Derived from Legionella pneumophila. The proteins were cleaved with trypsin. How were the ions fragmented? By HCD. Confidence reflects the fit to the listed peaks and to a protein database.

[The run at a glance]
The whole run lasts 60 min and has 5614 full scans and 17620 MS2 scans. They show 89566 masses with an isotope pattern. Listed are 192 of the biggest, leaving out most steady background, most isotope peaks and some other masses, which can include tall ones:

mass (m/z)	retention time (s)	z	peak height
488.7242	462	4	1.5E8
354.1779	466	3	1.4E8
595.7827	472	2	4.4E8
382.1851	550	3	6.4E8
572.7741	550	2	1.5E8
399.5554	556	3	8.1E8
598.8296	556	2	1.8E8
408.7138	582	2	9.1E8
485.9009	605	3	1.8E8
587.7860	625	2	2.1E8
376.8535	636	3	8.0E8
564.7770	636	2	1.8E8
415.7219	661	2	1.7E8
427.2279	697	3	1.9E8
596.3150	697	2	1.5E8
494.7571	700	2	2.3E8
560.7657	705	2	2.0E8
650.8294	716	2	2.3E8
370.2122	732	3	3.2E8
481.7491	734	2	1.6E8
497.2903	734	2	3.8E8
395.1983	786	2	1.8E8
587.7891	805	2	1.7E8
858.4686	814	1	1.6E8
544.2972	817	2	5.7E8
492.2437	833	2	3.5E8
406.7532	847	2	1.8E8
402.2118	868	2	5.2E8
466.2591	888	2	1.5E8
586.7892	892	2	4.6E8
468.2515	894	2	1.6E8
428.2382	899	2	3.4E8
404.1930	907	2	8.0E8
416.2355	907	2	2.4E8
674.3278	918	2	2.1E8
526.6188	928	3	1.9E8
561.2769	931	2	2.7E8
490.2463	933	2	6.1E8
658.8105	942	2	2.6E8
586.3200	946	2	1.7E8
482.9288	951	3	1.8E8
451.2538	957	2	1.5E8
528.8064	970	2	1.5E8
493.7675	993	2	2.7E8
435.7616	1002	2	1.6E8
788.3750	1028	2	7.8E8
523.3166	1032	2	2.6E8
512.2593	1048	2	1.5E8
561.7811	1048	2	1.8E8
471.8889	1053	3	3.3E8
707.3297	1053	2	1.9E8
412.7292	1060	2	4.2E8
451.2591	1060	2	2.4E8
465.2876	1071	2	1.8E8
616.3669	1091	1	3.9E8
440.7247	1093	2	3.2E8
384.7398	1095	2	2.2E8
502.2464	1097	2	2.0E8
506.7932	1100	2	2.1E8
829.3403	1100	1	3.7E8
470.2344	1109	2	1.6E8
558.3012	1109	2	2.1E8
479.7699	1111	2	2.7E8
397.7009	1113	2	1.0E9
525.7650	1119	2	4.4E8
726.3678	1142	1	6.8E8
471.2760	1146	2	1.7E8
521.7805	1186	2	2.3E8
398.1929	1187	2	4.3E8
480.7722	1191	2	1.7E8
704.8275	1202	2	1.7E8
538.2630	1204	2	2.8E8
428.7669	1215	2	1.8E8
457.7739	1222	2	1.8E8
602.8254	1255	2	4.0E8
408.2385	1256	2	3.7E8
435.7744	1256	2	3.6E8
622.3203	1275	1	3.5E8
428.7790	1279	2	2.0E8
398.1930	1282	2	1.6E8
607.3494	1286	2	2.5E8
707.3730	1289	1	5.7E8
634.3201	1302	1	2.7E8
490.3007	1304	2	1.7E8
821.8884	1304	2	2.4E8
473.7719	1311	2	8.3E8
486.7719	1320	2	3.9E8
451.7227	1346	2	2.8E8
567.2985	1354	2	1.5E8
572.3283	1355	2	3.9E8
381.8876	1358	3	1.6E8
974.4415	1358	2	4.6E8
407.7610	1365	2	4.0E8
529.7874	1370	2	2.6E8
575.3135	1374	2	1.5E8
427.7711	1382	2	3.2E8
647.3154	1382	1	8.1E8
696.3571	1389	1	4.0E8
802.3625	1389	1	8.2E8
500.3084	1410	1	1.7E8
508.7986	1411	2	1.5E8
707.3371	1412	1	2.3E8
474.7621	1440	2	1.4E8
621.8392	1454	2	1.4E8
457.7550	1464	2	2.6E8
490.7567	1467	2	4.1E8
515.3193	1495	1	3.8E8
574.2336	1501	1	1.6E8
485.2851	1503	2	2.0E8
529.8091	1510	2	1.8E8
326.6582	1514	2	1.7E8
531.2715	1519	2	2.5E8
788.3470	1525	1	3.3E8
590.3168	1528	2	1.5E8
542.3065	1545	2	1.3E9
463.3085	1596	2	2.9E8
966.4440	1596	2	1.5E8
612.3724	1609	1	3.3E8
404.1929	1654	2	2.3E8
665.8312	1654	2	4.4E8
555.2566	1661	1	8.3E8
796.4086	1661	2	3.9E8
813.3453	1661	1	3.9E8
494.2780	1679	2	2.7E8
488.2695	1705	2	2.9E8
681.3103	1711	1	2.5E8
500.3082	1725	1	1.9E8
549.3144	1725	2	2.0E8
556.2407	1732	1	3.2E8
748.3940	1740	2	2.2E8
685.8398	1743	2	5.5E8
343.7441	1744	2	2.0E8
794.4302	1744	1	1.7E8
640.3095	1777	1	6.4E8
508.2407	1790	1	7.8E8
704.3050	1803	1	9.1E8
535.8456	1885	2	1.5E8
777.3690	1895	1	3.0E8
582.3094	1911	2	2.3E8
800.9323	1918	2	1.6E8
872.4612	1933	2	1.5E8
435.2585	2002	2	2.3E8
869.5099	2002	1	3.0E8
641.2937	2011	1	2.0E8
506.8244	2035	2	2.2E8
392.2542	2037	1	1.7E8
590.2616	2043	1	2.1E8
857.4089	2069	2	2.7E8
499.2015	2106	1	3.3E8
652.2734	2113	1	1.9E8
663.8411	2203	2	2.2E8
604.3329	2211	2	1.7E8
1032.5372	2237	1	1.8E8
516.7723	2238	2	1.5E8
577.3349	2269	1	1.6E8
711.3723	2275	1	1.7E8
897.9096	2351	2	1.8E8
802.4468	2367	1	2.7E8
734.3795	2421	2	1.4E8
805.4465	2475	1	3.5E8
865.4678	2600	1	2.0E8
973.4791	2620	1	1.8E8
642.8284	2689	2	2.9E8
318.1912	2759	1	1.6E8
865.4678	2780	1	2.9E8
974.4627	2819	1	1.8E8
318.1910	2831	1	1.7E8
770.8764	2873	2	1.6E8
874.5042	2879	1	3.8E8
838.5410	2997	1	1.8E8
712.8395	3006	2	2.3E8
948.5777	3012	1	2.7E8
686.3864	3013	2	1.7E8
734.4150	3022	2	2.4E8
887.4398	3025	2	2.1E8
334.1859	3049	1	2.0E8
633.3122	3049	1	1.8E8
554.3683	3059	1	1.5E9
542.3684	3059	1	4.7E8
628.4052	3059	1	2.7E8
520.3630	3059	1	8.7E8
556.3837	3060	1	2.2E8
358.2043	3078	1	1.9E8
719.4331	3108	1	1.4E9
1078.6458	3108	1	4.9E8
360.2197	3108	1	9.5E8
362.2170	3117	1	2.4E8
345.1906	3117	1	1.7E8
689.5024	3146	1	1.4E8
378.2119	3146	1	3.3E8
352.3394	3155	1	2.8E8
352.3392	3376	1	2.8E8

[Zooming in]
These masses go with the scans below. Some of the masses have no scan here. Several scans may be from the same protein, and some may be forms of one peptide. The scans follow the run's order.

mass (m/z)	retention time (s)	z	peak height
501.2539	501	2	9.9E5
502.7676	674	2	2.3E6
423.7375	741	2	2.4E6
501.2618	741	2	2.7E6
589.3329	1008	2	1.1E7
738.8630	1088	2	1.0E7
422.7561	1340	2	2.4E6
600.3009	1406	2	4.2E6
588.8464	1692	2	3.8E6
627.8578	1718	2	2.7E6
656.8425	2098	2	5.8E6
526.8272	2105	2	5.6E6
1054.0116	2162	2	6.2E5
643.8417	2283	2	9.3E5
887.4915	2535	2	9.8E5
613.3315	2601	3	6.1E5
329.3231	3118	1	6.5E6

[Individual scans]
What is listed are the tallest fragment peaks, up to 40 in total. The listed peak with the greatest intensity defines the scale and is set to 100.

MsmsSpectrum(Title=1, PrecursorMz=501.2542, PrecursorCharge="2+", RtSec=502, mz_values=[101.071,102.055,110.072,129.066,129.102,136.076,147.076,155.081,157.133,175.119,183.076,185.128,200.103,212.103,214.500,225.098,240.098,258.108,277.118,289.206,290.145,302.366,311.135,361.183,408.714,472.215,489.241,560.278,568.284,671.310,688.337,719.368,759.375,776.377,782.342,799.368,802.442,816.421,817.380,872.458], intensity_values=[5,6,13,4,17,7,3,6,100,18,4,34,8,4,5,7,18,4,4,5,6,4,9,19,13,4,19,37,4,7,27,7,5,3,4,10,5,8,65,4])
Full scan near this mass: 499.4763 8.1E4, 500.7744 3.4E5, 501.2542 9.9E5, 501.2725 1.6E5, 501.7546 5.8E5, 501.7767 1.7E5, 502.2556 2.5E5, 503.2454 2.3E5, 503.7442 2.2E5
Peaks accounted for:
- 175.119: y1 +R
- 290.145: y2 +D
- 361.183: y3 +A
- 489.241: y4 +Q
- 560.278: y5 +A
- 688.337: y6 +Q
- 817.380: y7 +E
- 185.128: b2 +AI
- 472.215: y4-NH3
- 671.310: y6-NH3
- 799.368: y7-H2O
- 157.133: a2
- 200.103: QA internal
- 240.098: EQ-H2O internal
- 258.108: EQ internal
- 101.071: immonium Q
- 102.055: immonium E
Best candidate: AIEQAQADR (0.99)
From: P-type Zn(2+) transporter (cadA2, Q8RNN4)

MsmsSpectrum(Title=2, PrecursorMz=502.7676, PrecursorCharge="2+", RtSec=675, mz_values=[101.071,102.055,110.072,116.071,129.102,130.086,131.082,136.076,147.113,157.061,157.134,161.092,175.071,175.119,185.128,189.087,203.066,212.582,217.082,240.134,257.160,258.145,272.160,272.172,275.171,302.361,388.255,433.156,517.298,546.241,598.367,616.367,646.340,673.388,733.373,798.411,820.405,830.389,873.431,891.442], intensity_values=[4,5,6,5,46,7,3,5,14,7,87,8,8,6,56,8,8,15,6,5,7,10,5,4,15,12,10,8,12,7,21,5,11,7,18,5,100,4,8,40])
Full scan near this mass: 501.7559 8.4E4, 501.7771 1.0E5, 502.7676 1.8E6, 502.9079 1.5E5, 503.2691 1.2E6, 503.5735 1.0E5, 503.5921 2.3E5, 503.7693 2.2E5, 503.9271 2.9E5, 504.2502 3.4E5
Peaks accounted for:
- 147.113: y1 +K
- 275.171: y2 +Q
- 388.255: y3 +L
- 517.298: y4 +E
- 646.340: y5 +E
- 733.373: y6 +S
- 820.405: y7 +S
- 891.442: y8 +A
- 185.128: b2 +LA
- 272.160: b3 +S
- 129.102: y1-H2O
- 130.086: y1-NH3
- 257.160: y2-H2O
- 258.145: y2-NH3
- 873.431: y8-H2O
- 157.134: a2
- 157.061: SS-H2O internal
- 175.071: SS internal
- 189.087: SE-CO internal
- 217.082: SE internal
- 433.156: SSEE internal
- 101.071: immonium Q
- 102.055: immonium E
Best candidate: LASSEELQK (0.99)
From: P-type Zn(2+) transporter (cadA2, Q8RNN4)

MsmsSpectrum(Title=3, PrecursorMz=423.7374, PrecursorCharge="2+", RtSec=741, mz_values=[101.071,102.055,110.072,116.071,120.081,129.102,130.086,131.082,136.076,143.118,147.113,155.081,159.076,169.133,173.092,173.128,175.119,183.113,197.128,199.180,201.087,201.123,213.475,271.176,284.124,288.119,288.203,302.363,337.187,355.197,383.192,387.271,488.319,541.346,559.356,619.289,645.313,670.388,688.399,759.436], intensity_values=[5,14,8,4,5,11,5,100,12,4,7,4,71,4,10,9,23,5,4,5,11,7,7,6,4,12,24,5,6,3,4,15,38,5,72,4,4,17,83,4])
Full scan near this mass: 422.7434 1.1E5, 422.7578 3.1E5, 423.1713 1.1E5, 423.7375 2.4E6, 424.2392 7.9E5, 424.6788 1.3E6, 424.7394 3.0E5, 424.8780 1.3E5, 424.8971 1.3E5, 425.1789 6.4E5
Peaks accounted for:
- 175.119: y1 +R
- 288.203: y2 +I
- 387.271: y3 +V
- 488.319: y4 +T
- 559.356: y5 +A
- 688.399: y6 +E
- 759.436: y7 +A
- 159.076: b2 +SA
- 288.119: b3 +E
- 271.176: y2-NH3
- 541.346: y5-H2O
- 670.388: y6-H2O
- 131.082: a2
- 155.081: AT-H2O internal
- 173.092: AT internal
- 173.128: TV-CO internal
- 183.113: TV-H2O internal
- 201.087: AE internal
- 201.123: TV internal
- 102.055: immonium E
Best candidate: SAEATVIR (0.99)
From: Lon protease (lon, A0A128JGR0)

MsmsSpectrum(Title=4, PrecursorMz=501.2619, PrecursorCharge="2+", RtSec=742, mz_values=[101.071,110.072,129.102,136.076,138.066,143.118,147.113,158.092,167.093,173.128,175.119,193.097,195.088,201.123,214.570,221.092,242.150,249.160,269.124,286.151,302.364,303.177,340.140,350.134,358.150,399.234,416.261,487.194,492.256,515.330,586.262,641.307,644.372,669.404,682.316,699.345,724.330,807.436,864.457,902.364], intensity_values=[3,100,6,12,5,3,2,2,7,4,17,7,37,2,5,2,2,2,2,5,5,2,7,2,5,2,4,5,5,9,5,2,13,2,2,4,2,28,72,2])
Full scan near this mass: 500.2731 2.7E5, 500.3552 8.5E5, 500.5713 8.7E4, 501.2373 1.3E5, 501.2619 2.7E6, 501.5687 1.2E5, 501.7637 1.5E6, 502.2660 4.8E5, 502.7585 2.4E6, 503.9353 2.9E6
Peaks accounted for:
- 175.119: y1 +R
- 303.177: y2 +Q
- 416.261: y3 +I
- 515.330: y4 +V
- 644.372: y5 +E
- 807.436: y6 +Y
- 864.457: y7 +G
- 195.088: b2 +HG
- 358.150: b3 +Y
- 487.194: b4 +E
- 586.262: b5 +V
- 699.345: b6 +I
- 158.092: y1-NH3
- 286.151: y2-NH3
- 399.234: y3-NH3
- 340.140: b3-H2O
- 167.093: a2
- 492.256: prec-H2O++
- 193.097: GY-CO internal
- 221.092: GY internal
- 242.150: IQ internal
- 350.134: GYE internal
- 101.071: immonium Q
- 110.072: immonium H
- 136.076: immonium Y
Best candidate: HGYEVIQR (0.99)
From: ABC transporter permease (ybhR_1, A0A130CWG9)

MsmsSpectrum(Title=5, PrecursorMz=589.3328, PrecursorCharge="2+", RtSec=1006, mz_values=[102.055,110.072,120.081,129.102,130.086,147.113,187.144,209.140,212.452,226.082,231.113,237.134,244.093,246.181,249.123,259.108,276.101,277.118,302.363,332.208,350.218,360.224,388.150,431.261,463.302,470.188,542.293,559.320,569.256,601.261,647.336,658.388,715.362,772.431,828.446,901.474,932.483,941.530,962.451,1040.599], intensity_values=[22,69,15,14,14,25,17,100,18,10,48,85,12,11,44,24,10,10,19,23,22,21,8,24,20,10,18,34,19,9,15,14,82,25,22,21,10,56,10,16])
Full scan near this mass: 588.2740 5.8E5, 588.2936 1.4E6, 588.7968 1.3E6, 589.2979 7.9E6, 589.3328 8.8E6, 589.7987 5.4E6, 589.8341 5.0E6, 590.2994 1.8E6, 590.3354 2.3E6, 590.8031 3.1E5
Peaks accounted for:
- 147.113: y1 +K
- 246.181: y2 +V
- 360.224: y3 +N
- 715.362: y6 +PEE
- 828.446: y7 +I
- 941.530: y8 +I
- 1040.599: y9 +V
- 237.134: b2 +HV
- 350.218: b3 +I
- 463.302: b4 +I
- 932.483: b8
- 129.102: y1-H2O
- 130.086: y1-NH3
- 332.208: b3-H2O
- 209.140: a2
- 226.082: EN-H2O internal
- 244.093: EN internal
- 470.188: PEEN internal
- 569.256: PEENV internal
- 102.055: immonium E
- 110.072: immonium H
Best candidate: HVIIPEENVK (0.50) or HVLIPEENVK (0.50)
From: Lon protease (lon, A0A128JGR0)

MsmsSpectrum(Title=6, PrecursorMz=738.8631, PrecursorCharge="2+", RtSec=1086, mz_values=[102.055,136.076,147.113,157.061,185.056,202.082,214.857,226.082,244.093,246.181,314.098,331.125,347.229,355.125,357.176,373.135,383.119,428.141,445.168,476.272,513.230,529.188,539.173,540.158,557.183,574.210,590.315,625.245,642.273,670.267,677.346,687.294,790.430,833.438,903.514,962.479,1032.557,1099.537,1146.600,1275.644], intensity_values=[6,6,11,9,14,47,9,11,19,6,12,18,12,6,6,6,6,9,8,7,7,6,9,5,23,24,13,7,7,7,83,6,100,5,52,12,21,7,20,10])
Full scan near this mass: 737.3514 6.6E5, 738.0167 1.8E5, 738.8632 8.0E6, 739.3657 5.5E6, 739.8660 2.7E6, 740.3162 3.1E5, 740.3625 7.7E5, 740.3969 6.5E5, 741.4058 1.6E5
Peaks accounted for:
- 147.113: y1 +K
- 246.181: y2 +V
- 347.229: y3 +T
- 476.272: y4 +E
- 590.315: y5 +N
- 677.346: y6 +S
- 790.430: y7 +I
- 903.514: y8 +I
- 1032.557: y9 +E
- 1146.600: y10 +N
- 1275.644: y11 +E
- 202.082: b2 +SN
- 331.125: b3 +E
- 445.168: b4 +N
- 574.210: b5 +E
- 687.294: b6 +I
- 185.056: b2-NH3
- 314.098: b3-NH3
- 428.141: b4-NH3
- 557.183: b5-NH3
- 670.267: b6-NH3
- 226.082: NE-H2O internal
- 244.093: NE internal
- 355.125: ENE-H2O internal
- 357.176: NEI internal
- 373.135: ENE internal
- 102.055: immonium E
Best candidate: SNENEIISNETVK (0.99)
From: Lon protease (lon, A0A128JGR0)

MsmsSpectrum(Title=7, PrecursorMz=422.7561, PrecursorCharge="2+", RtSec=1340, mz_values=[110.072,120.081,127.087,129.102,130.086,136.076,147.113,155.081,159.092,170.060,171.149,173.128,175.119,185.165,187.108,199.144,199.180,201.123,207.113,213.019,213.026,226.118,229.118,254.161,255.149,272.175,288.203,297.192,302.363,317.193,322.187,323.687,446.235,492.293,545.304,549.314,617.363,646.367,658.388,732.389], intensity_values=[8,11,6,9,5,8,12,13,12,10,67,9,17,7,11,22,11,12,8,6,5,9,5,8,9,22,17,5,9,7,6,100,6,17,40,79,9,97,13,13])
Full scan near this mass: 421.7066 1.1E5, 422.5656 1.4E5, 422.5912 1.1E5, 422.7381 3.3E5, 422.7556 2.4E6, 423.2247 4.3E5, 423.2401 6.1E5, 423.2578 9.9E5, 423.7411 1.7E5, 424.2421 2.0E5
Peaks accounted for:
- 175.119: y1 +R
- 322.187: y2 +F
- 492.293: y4 +AV
- 549.314: y5 +G
- 646.367: y6 +P
- 323.687: y6++
- 199.144: b2 +VV
- 171.149: a2
- 127.087: PG-CO internal
- 155.081: PG internal
- 226.118: PGA internal
- 120.081: immonium F
Best candidate: VVPGAVFR (0.85)
From: P-type Zn(2+) transporter (cadA2, Q8RNN4)

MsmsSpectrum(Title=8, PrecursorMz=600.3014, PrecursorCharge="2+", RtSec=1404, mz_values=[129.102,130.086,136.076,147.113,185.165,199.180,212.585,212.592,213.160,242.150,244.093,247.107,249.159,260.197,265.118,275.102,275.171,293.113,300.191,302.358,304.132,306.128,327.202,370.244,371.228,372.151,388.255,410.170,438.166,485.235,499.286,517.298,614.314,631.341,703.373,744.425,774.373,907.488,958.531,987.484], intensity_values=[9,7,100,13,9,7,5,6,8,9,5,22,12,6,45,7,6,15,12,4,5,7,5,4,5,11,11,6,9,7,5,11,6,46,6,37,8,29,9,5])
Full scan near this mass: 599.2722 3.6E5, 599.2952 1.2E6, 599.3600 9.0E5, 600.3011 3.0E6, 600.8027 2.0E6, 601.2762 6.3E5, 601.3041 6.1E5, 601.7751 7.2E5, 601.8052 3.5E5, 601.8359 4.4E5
Peaks accounted for:
- 147.113: y1 +K
- 260.197: y2 +I
- 388.255: y3 +Q
- 517.298: y4 +E
- 631.341: y5 +N
- 744.425: y6 +L
- 907.488: y7 +Y
- 293.113: b2 +EY
- 129.102: y1-H2O
- 130.086: y1-NH3
- 370.244: y3-H2O
- 371.228: y3-NH3
- 499.286: y4-H2O
- 614.314: y5-NH3
- 275.102: b2-H2O
- 438.166: b3-H2O
- 265.118: a2
- 242.150: QI internal
- 244.093: NE internal
- 372.151: NEQ internal
- 485.235: LNEQ internal
- 136.076: immonium Y
Best candidate: EYYLNEQIK (0.99)
From: Lon protease (lon, A0A128JGR0)

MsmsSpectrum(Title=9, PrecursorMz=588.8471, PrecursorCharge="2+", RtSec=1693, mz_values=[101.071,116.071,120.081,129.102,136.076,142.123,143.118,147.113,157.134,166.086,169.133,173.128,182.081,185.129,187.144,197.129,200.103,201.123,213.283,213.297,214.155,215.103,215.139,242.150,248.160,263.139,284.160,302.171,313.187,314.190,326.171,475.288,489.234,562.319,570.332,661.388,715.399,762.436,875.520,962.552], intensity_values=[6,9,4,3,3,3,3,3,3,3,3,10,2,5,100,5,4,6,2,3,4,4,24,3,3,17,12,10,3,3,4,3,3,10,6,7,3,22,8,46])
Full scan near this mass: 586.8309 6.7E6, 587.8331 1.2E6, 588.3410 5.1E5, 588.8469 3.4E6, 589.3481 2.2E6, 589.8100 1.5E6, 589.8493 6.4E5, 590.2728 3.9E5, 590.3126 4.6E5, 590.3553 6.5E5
Peaks accounted for:
- 147.113: y1 +K
- 248.160: y2 +T
- 475.288: y4 +NI
- 562.319: y5 +S
- 661.388: y6 +V
- 762.436: y7 +T
- 875.520: y8 +I
- 962.552: y9 +S
- 215.139: b2 +TI
- 302.171: b3 +S
- 129.102: y1-H2O
- 197.129: b2-H2O
- 284.160: b3-H2O
- 187.144: a2
- 173.128: IS-CO internal
- 201.123: IS internal
Best candidate: TISITVSNITK (0.99)
From: Lon protease (lon, A0A128JGR0)

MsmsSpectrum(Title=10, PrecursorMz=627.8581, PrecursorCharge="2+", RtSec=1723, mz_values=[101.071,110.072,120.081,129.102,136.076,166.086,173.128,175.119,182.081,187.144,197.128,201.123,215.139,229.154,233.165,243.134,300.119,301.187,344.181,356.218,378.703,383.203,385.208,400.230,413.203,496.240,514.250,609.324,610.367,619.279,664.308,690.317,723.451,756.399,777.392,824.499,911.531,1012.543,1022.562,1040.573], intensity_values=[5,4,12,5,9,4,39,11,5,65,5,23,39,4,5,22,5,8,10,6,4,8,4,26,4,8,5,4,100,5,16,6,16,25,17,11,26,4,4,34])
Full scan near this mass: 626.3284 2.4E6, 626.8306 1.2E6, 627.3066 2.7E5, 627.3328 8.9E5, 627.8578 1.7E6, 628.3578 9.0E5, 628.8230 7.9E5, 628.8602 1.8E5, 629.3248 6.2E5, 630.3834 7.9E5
Peaks accounted for:
- 175.119: y1 +R
- 400.230: y3 +PQ
- 610.367: y5 +PI
- 723.451: y6 +L
- 824.499: y7 +T
- 911.531: y8 +S
- 1040.573: y9 +E
- 215.139: b2 +TL
- 344.181: b3 +E
- 383.203: y3-NH3
- 1022.562: y9-H2O
- 197.128: b2-H2O
- 413.203: b4-H2O
- 514.250: b5-H2O
- 187.144: a2
- 243.134: LE internal
- 101.071: immonium Q
Best candidate: TLESTLPIPQR (0.99)
From: P-type Zn(2+) transporter (cadA2, Q8RNN4)

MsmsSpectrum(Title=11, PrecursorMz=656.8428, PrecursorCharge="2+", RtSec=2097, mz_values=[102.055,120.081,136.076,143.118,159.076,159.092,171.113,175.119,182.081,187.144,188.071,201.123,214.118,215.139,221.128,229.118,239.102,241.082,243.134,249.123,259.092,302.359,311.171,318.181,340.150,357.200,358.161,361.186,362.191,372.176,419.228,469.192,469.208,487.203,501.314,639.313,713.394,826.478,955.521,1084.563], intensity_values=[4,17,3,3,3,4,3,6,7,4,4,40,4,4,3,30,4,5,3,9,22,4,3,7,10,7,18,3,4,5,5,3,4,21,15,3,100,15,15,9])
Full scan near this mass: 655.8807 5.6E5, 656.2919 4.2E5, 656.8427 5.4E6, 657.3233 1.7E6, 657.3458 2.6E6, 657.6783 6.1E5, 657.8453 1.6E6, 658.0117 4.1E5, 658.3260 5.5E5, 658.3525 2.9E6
Peaks accounted for:
- 175.119: y1 +R
- 501.314: y4 +NVL
- 713.394: y6 +PD
- 357.200: y6++
- 826.478: y7 +I
- 955.521: y8 +E
- 1084.563: y9 +E
- 229.118: b2 +DL
- 358.161: b3 +E
- 487.203: b4 +E
- 340.150: b3-H2O
- 469.192: b4-H2O
- 201.123: a2
- 214.118: NV internal
- 215.139: LE-CO internal
- 241.082: EE-H2O internal
- 243.134: LE internal
- 259.092: EE internal
- 372.176: LEE internal
- 102.055: immonium E
Best candidate: DLEEIPDNVLR (0.99)
From: Lon protease (lon, A0A128JGR0)

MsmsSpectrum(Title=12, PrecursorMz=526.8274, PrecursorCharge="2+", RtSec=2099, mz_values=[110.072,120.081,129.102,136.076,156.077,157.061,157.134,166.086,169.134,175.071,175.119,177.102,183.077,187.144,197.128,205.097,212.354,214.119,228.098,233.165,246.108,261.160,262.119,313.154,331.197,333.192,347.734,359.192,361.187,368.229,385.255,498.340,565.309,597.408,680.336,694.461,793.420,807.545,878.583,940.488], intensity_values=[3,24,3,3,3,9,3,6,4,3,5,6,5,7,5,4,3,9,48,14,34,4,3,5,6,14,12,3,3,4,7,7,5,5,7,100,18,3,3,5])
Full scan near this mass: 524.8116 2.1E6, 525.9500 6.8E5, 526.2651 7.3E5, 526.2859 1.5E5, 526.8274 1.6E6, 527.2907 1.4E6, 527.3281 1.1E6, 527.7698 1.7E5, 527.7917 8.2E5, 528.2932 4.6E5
Peaks accounted for:
- 175.119: y1 +R
- 385.255: y3 +PL
- 498.340: y4 +L
- 597.408: y5 +V
- 694.461: y6 +P
- 347.734: y6++
- 807.545: y7 +L
- 878.583: y8 +A
- 175.071: b2 +SS
- 246.108: b3 +A
- 359.192: b4 +L
- 368.229: y3-NH3
- 157.061: b2-H2O
- 228.098: b3-H2O
- 331.197: a4
- 169.134: PV-CO internal
- 197.128: PV internal
Best candidate: SSALPVLPLR (0.99)
From: Lon protease (lon, A0A128JGR0)

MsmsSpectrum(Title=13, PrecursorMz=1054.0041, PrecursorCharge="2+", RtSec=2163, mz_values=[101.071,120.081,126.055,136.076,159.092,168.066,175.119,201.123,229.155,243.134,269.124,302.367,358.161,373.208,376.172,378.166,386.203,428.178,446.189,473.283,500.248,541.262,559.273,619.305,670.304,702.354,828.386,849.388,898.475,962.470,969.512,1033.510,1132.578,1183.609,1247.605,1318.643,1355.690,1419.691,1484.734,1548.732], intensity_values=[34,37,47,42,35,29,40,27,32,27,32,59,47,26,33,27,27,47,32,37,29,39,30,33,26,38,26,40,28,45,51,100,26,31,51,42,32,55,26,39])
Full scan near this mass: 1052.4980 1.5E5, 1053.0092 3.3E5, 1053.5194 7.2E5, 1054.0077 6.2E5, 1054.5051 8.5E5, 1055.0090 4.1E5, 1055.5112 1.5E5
Peaks accounted for:
- 175.119: y1 +R
- 473.283: y4 +NLA
- 702.354: y6 +ND
- 849.388: y7 +M[+15.9949]
- 962.470: y8 +L
- 1033.510: y9 +A
- 1132.578: y10 +V
- 1247.605: y11 +D
- 1318.643: y12 +A
- 1419.691: y13 +T
- 1548.732: y14 +E
- 446.189: b5
- 559.273: b6 +L
- 898.475: y8-CH4SO
- 969.512: y9-CH4SO
- 1183.609: y11-CH4SO
- 1355.690: y13-CH4SO
- 1484.734: y14-CH4SO
- 428.178: b5-H2O
- 541.262: b6-H2O
- 670.304: b7-H2O
- 243.134: LE internal
Best candidate: GTDTALETADVALM[+15.9949]NDNLAR (0.99)
From: P-type Zn(2+) transporter (cadA2, Q8RNN4)

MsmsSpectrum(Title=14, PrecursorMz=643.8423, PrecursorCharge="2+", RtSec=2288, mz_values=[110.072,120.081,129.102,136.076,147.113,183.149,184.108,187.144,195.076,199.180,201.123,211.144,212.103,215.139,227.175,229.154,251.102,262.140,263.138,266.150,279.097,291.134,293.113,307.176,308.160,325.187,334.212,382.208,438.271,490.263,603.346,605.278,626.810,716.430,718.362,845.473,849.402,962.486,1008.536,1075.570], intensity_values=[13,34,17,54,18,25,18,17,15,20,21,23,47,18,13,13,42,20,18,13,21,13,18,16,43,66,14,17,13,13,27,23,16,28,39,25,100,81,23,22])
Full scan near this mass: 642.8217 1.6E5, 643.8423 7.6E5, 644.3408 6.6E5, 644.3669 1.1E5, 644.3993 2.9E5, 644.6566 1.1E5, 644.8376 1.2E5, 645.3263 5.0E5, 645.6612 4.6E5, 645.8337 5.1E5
Peaks accounted for:
- 147.113: y1 +K
- 262.140: y2 +D
- 605.278: y5 +DEV
- 718.362: y6 +L
- 849.402: y7 +M
- 962.486: y8 +I
- 1075.570: y9 +L
- 212.103: b2 +NP
- 325.187: b3 +L
- 438.271: b4 +I
- 129.102: y1-H2O
- 195.076: b2-NH3
- 307.176: b3-H2O
- 308.160: b3-NH3
- 184.108: a2
- 183.149: PL-CO internal
- 199.180: LI-CO internal
- 211.144: PL internal
- 227.175: LI internal
Best candidate: NPLIMLDEVDK (0.90)
From: Lon protease (lon, A0A128JGR0)
Probable co-eluting peptide: DYYELLEVSR (2+), giving b2 279.097, y4 490.263, y5 603.346, y6 716.430, y7 845.473, y8 1008.536

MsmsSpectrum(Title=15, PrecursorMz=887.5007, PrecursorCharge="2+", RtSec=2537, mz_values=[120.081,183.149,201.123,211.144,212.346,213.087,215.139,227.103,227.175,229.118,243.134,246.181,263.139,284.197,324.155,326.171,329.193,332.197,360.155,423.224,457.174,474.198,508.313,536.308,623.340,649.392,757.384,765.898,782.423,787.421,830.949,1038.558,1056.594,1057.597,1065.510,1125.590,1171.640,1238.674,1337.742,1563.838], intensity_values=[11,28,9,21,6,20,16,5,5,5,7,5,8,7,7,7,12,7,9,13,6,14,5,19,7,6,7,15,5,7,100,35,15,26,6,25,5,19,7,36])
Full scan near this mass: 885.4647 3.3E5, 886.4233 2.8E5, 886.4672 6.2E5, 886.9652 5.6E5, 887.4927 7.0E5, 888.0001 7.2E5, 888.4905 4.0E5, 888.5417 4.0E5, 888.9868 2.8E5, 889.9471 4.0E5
Peaks accounted for:
- 329.193: y3 +PGR
- 757.384: y7
- 1038.558: y10 +PLA
- 1125.590: y11 +S
- 1238.674: y12 +L
- 1337.742: y13 +V
- 1563.838: y15 +PE
- 782.423: y15++
- 830.949: y16++ +P
- 211.144: b2 +IP
- 536.308: b5 +PEV
- 649.392: b6 +L
- 183.149: a2
- 508.313: a5
- 201.123: LS internal
- 215.139: IE-CO internal
- 227.103: PE internal
- 229.118: EV internal
- 243.134: IE internal
- 324.155: PPE internal
- 326.171: PEV internal
- 423.224: PPEV internal
- 623.340: PPEVLS internal
Best candidate: IPPEVLSPLAGIEEPGR (0.90)
From: Lon protease (lon, A0A128JGR0)

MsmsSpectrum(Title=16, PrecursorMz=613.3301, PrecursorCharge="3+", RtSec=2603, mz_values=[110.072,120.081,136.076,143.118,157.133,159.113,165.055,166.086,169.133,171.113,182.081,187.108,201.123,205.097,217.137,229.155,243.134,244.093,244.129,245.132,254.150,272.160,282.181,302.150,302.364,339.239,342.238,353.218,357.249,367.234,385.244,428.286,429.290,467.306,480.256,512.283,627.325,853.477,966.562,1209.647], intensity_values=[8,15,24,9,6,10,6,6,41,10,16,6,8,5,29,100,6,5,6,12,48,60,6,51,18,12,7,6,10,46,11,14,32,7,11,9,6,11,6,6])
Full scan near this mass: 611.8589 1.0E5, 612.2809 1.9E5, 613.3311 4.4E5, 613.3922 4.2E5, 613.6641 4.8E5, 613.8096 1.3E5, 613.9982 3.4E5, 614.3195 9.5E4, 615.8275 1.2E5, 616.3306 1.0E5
Peaks accounted for:
- 512.283: y4
- 853.477: y7 +DLL
- 966.562: y8 +I
- 1209.647: y10 +NE
- 245.132: b2 +LM
- 217.137: a2
- 110.072: immonium H
Best candidate: LMAAIENEIDLLHVEK (0.90)
From: Lon protease (lon, A0A128JGR0)

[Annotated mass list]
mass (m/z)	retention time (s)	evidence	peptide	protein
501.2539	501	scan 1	AIEQAQADR	cadA2
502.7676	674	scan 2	LASSEELQK	cadA2
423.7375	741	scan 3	SAEATVIR	lon
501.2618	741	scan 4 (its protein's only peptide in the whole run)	HGYEVIQR	ABC transporter permease (A0A130CWG9) (rests on one peptide)
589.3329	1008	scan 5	HVIIPEENVK (I or L uncertain)	lon
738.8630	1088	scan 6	SNENEIISNETVK	lon
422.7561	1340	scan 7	VVPGAVFR	cadA2
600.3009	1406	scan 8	EYYLNEQIK	lon
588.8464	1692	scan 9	TISITVSNITK	lon
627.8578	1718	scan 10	TLESTLPIPQR	cadA2
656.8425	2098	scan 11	DLEEIPDNVLR	lon
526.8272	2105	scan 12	SSALPVLPLR	lon
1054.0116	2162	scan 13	GTDTALETADVALM[+15.9949]NDNLAR	cadA2
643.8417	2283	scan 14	NPLIMLDEVDK	lon
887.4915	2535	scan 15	IPPEVLSPLAGIEEPGR	lon
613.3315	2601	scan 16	LMAAIENEIDLLHVEK	lon
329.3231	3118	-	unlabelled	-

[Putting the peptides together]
- Scans 1, 2, 7, 10 and 13: 5 peptides of P-type Zn(2+) transporter (cadA2, Q8RNN4). These scans cover residues 70-78, 89-99, 239-246, 316-324 and 642-661 of its 729 residues.
- Scans 3, 5, 6, 8, 9, 11, 12, 14, 15 and 16: 10 peptides of Lon protease (lon, A0A128JGR0). These scans cover residues 2-24, 157-173, 205-220, 236-244, 294-301, 426-436, 579-589 and 745-765 of its 816 residues.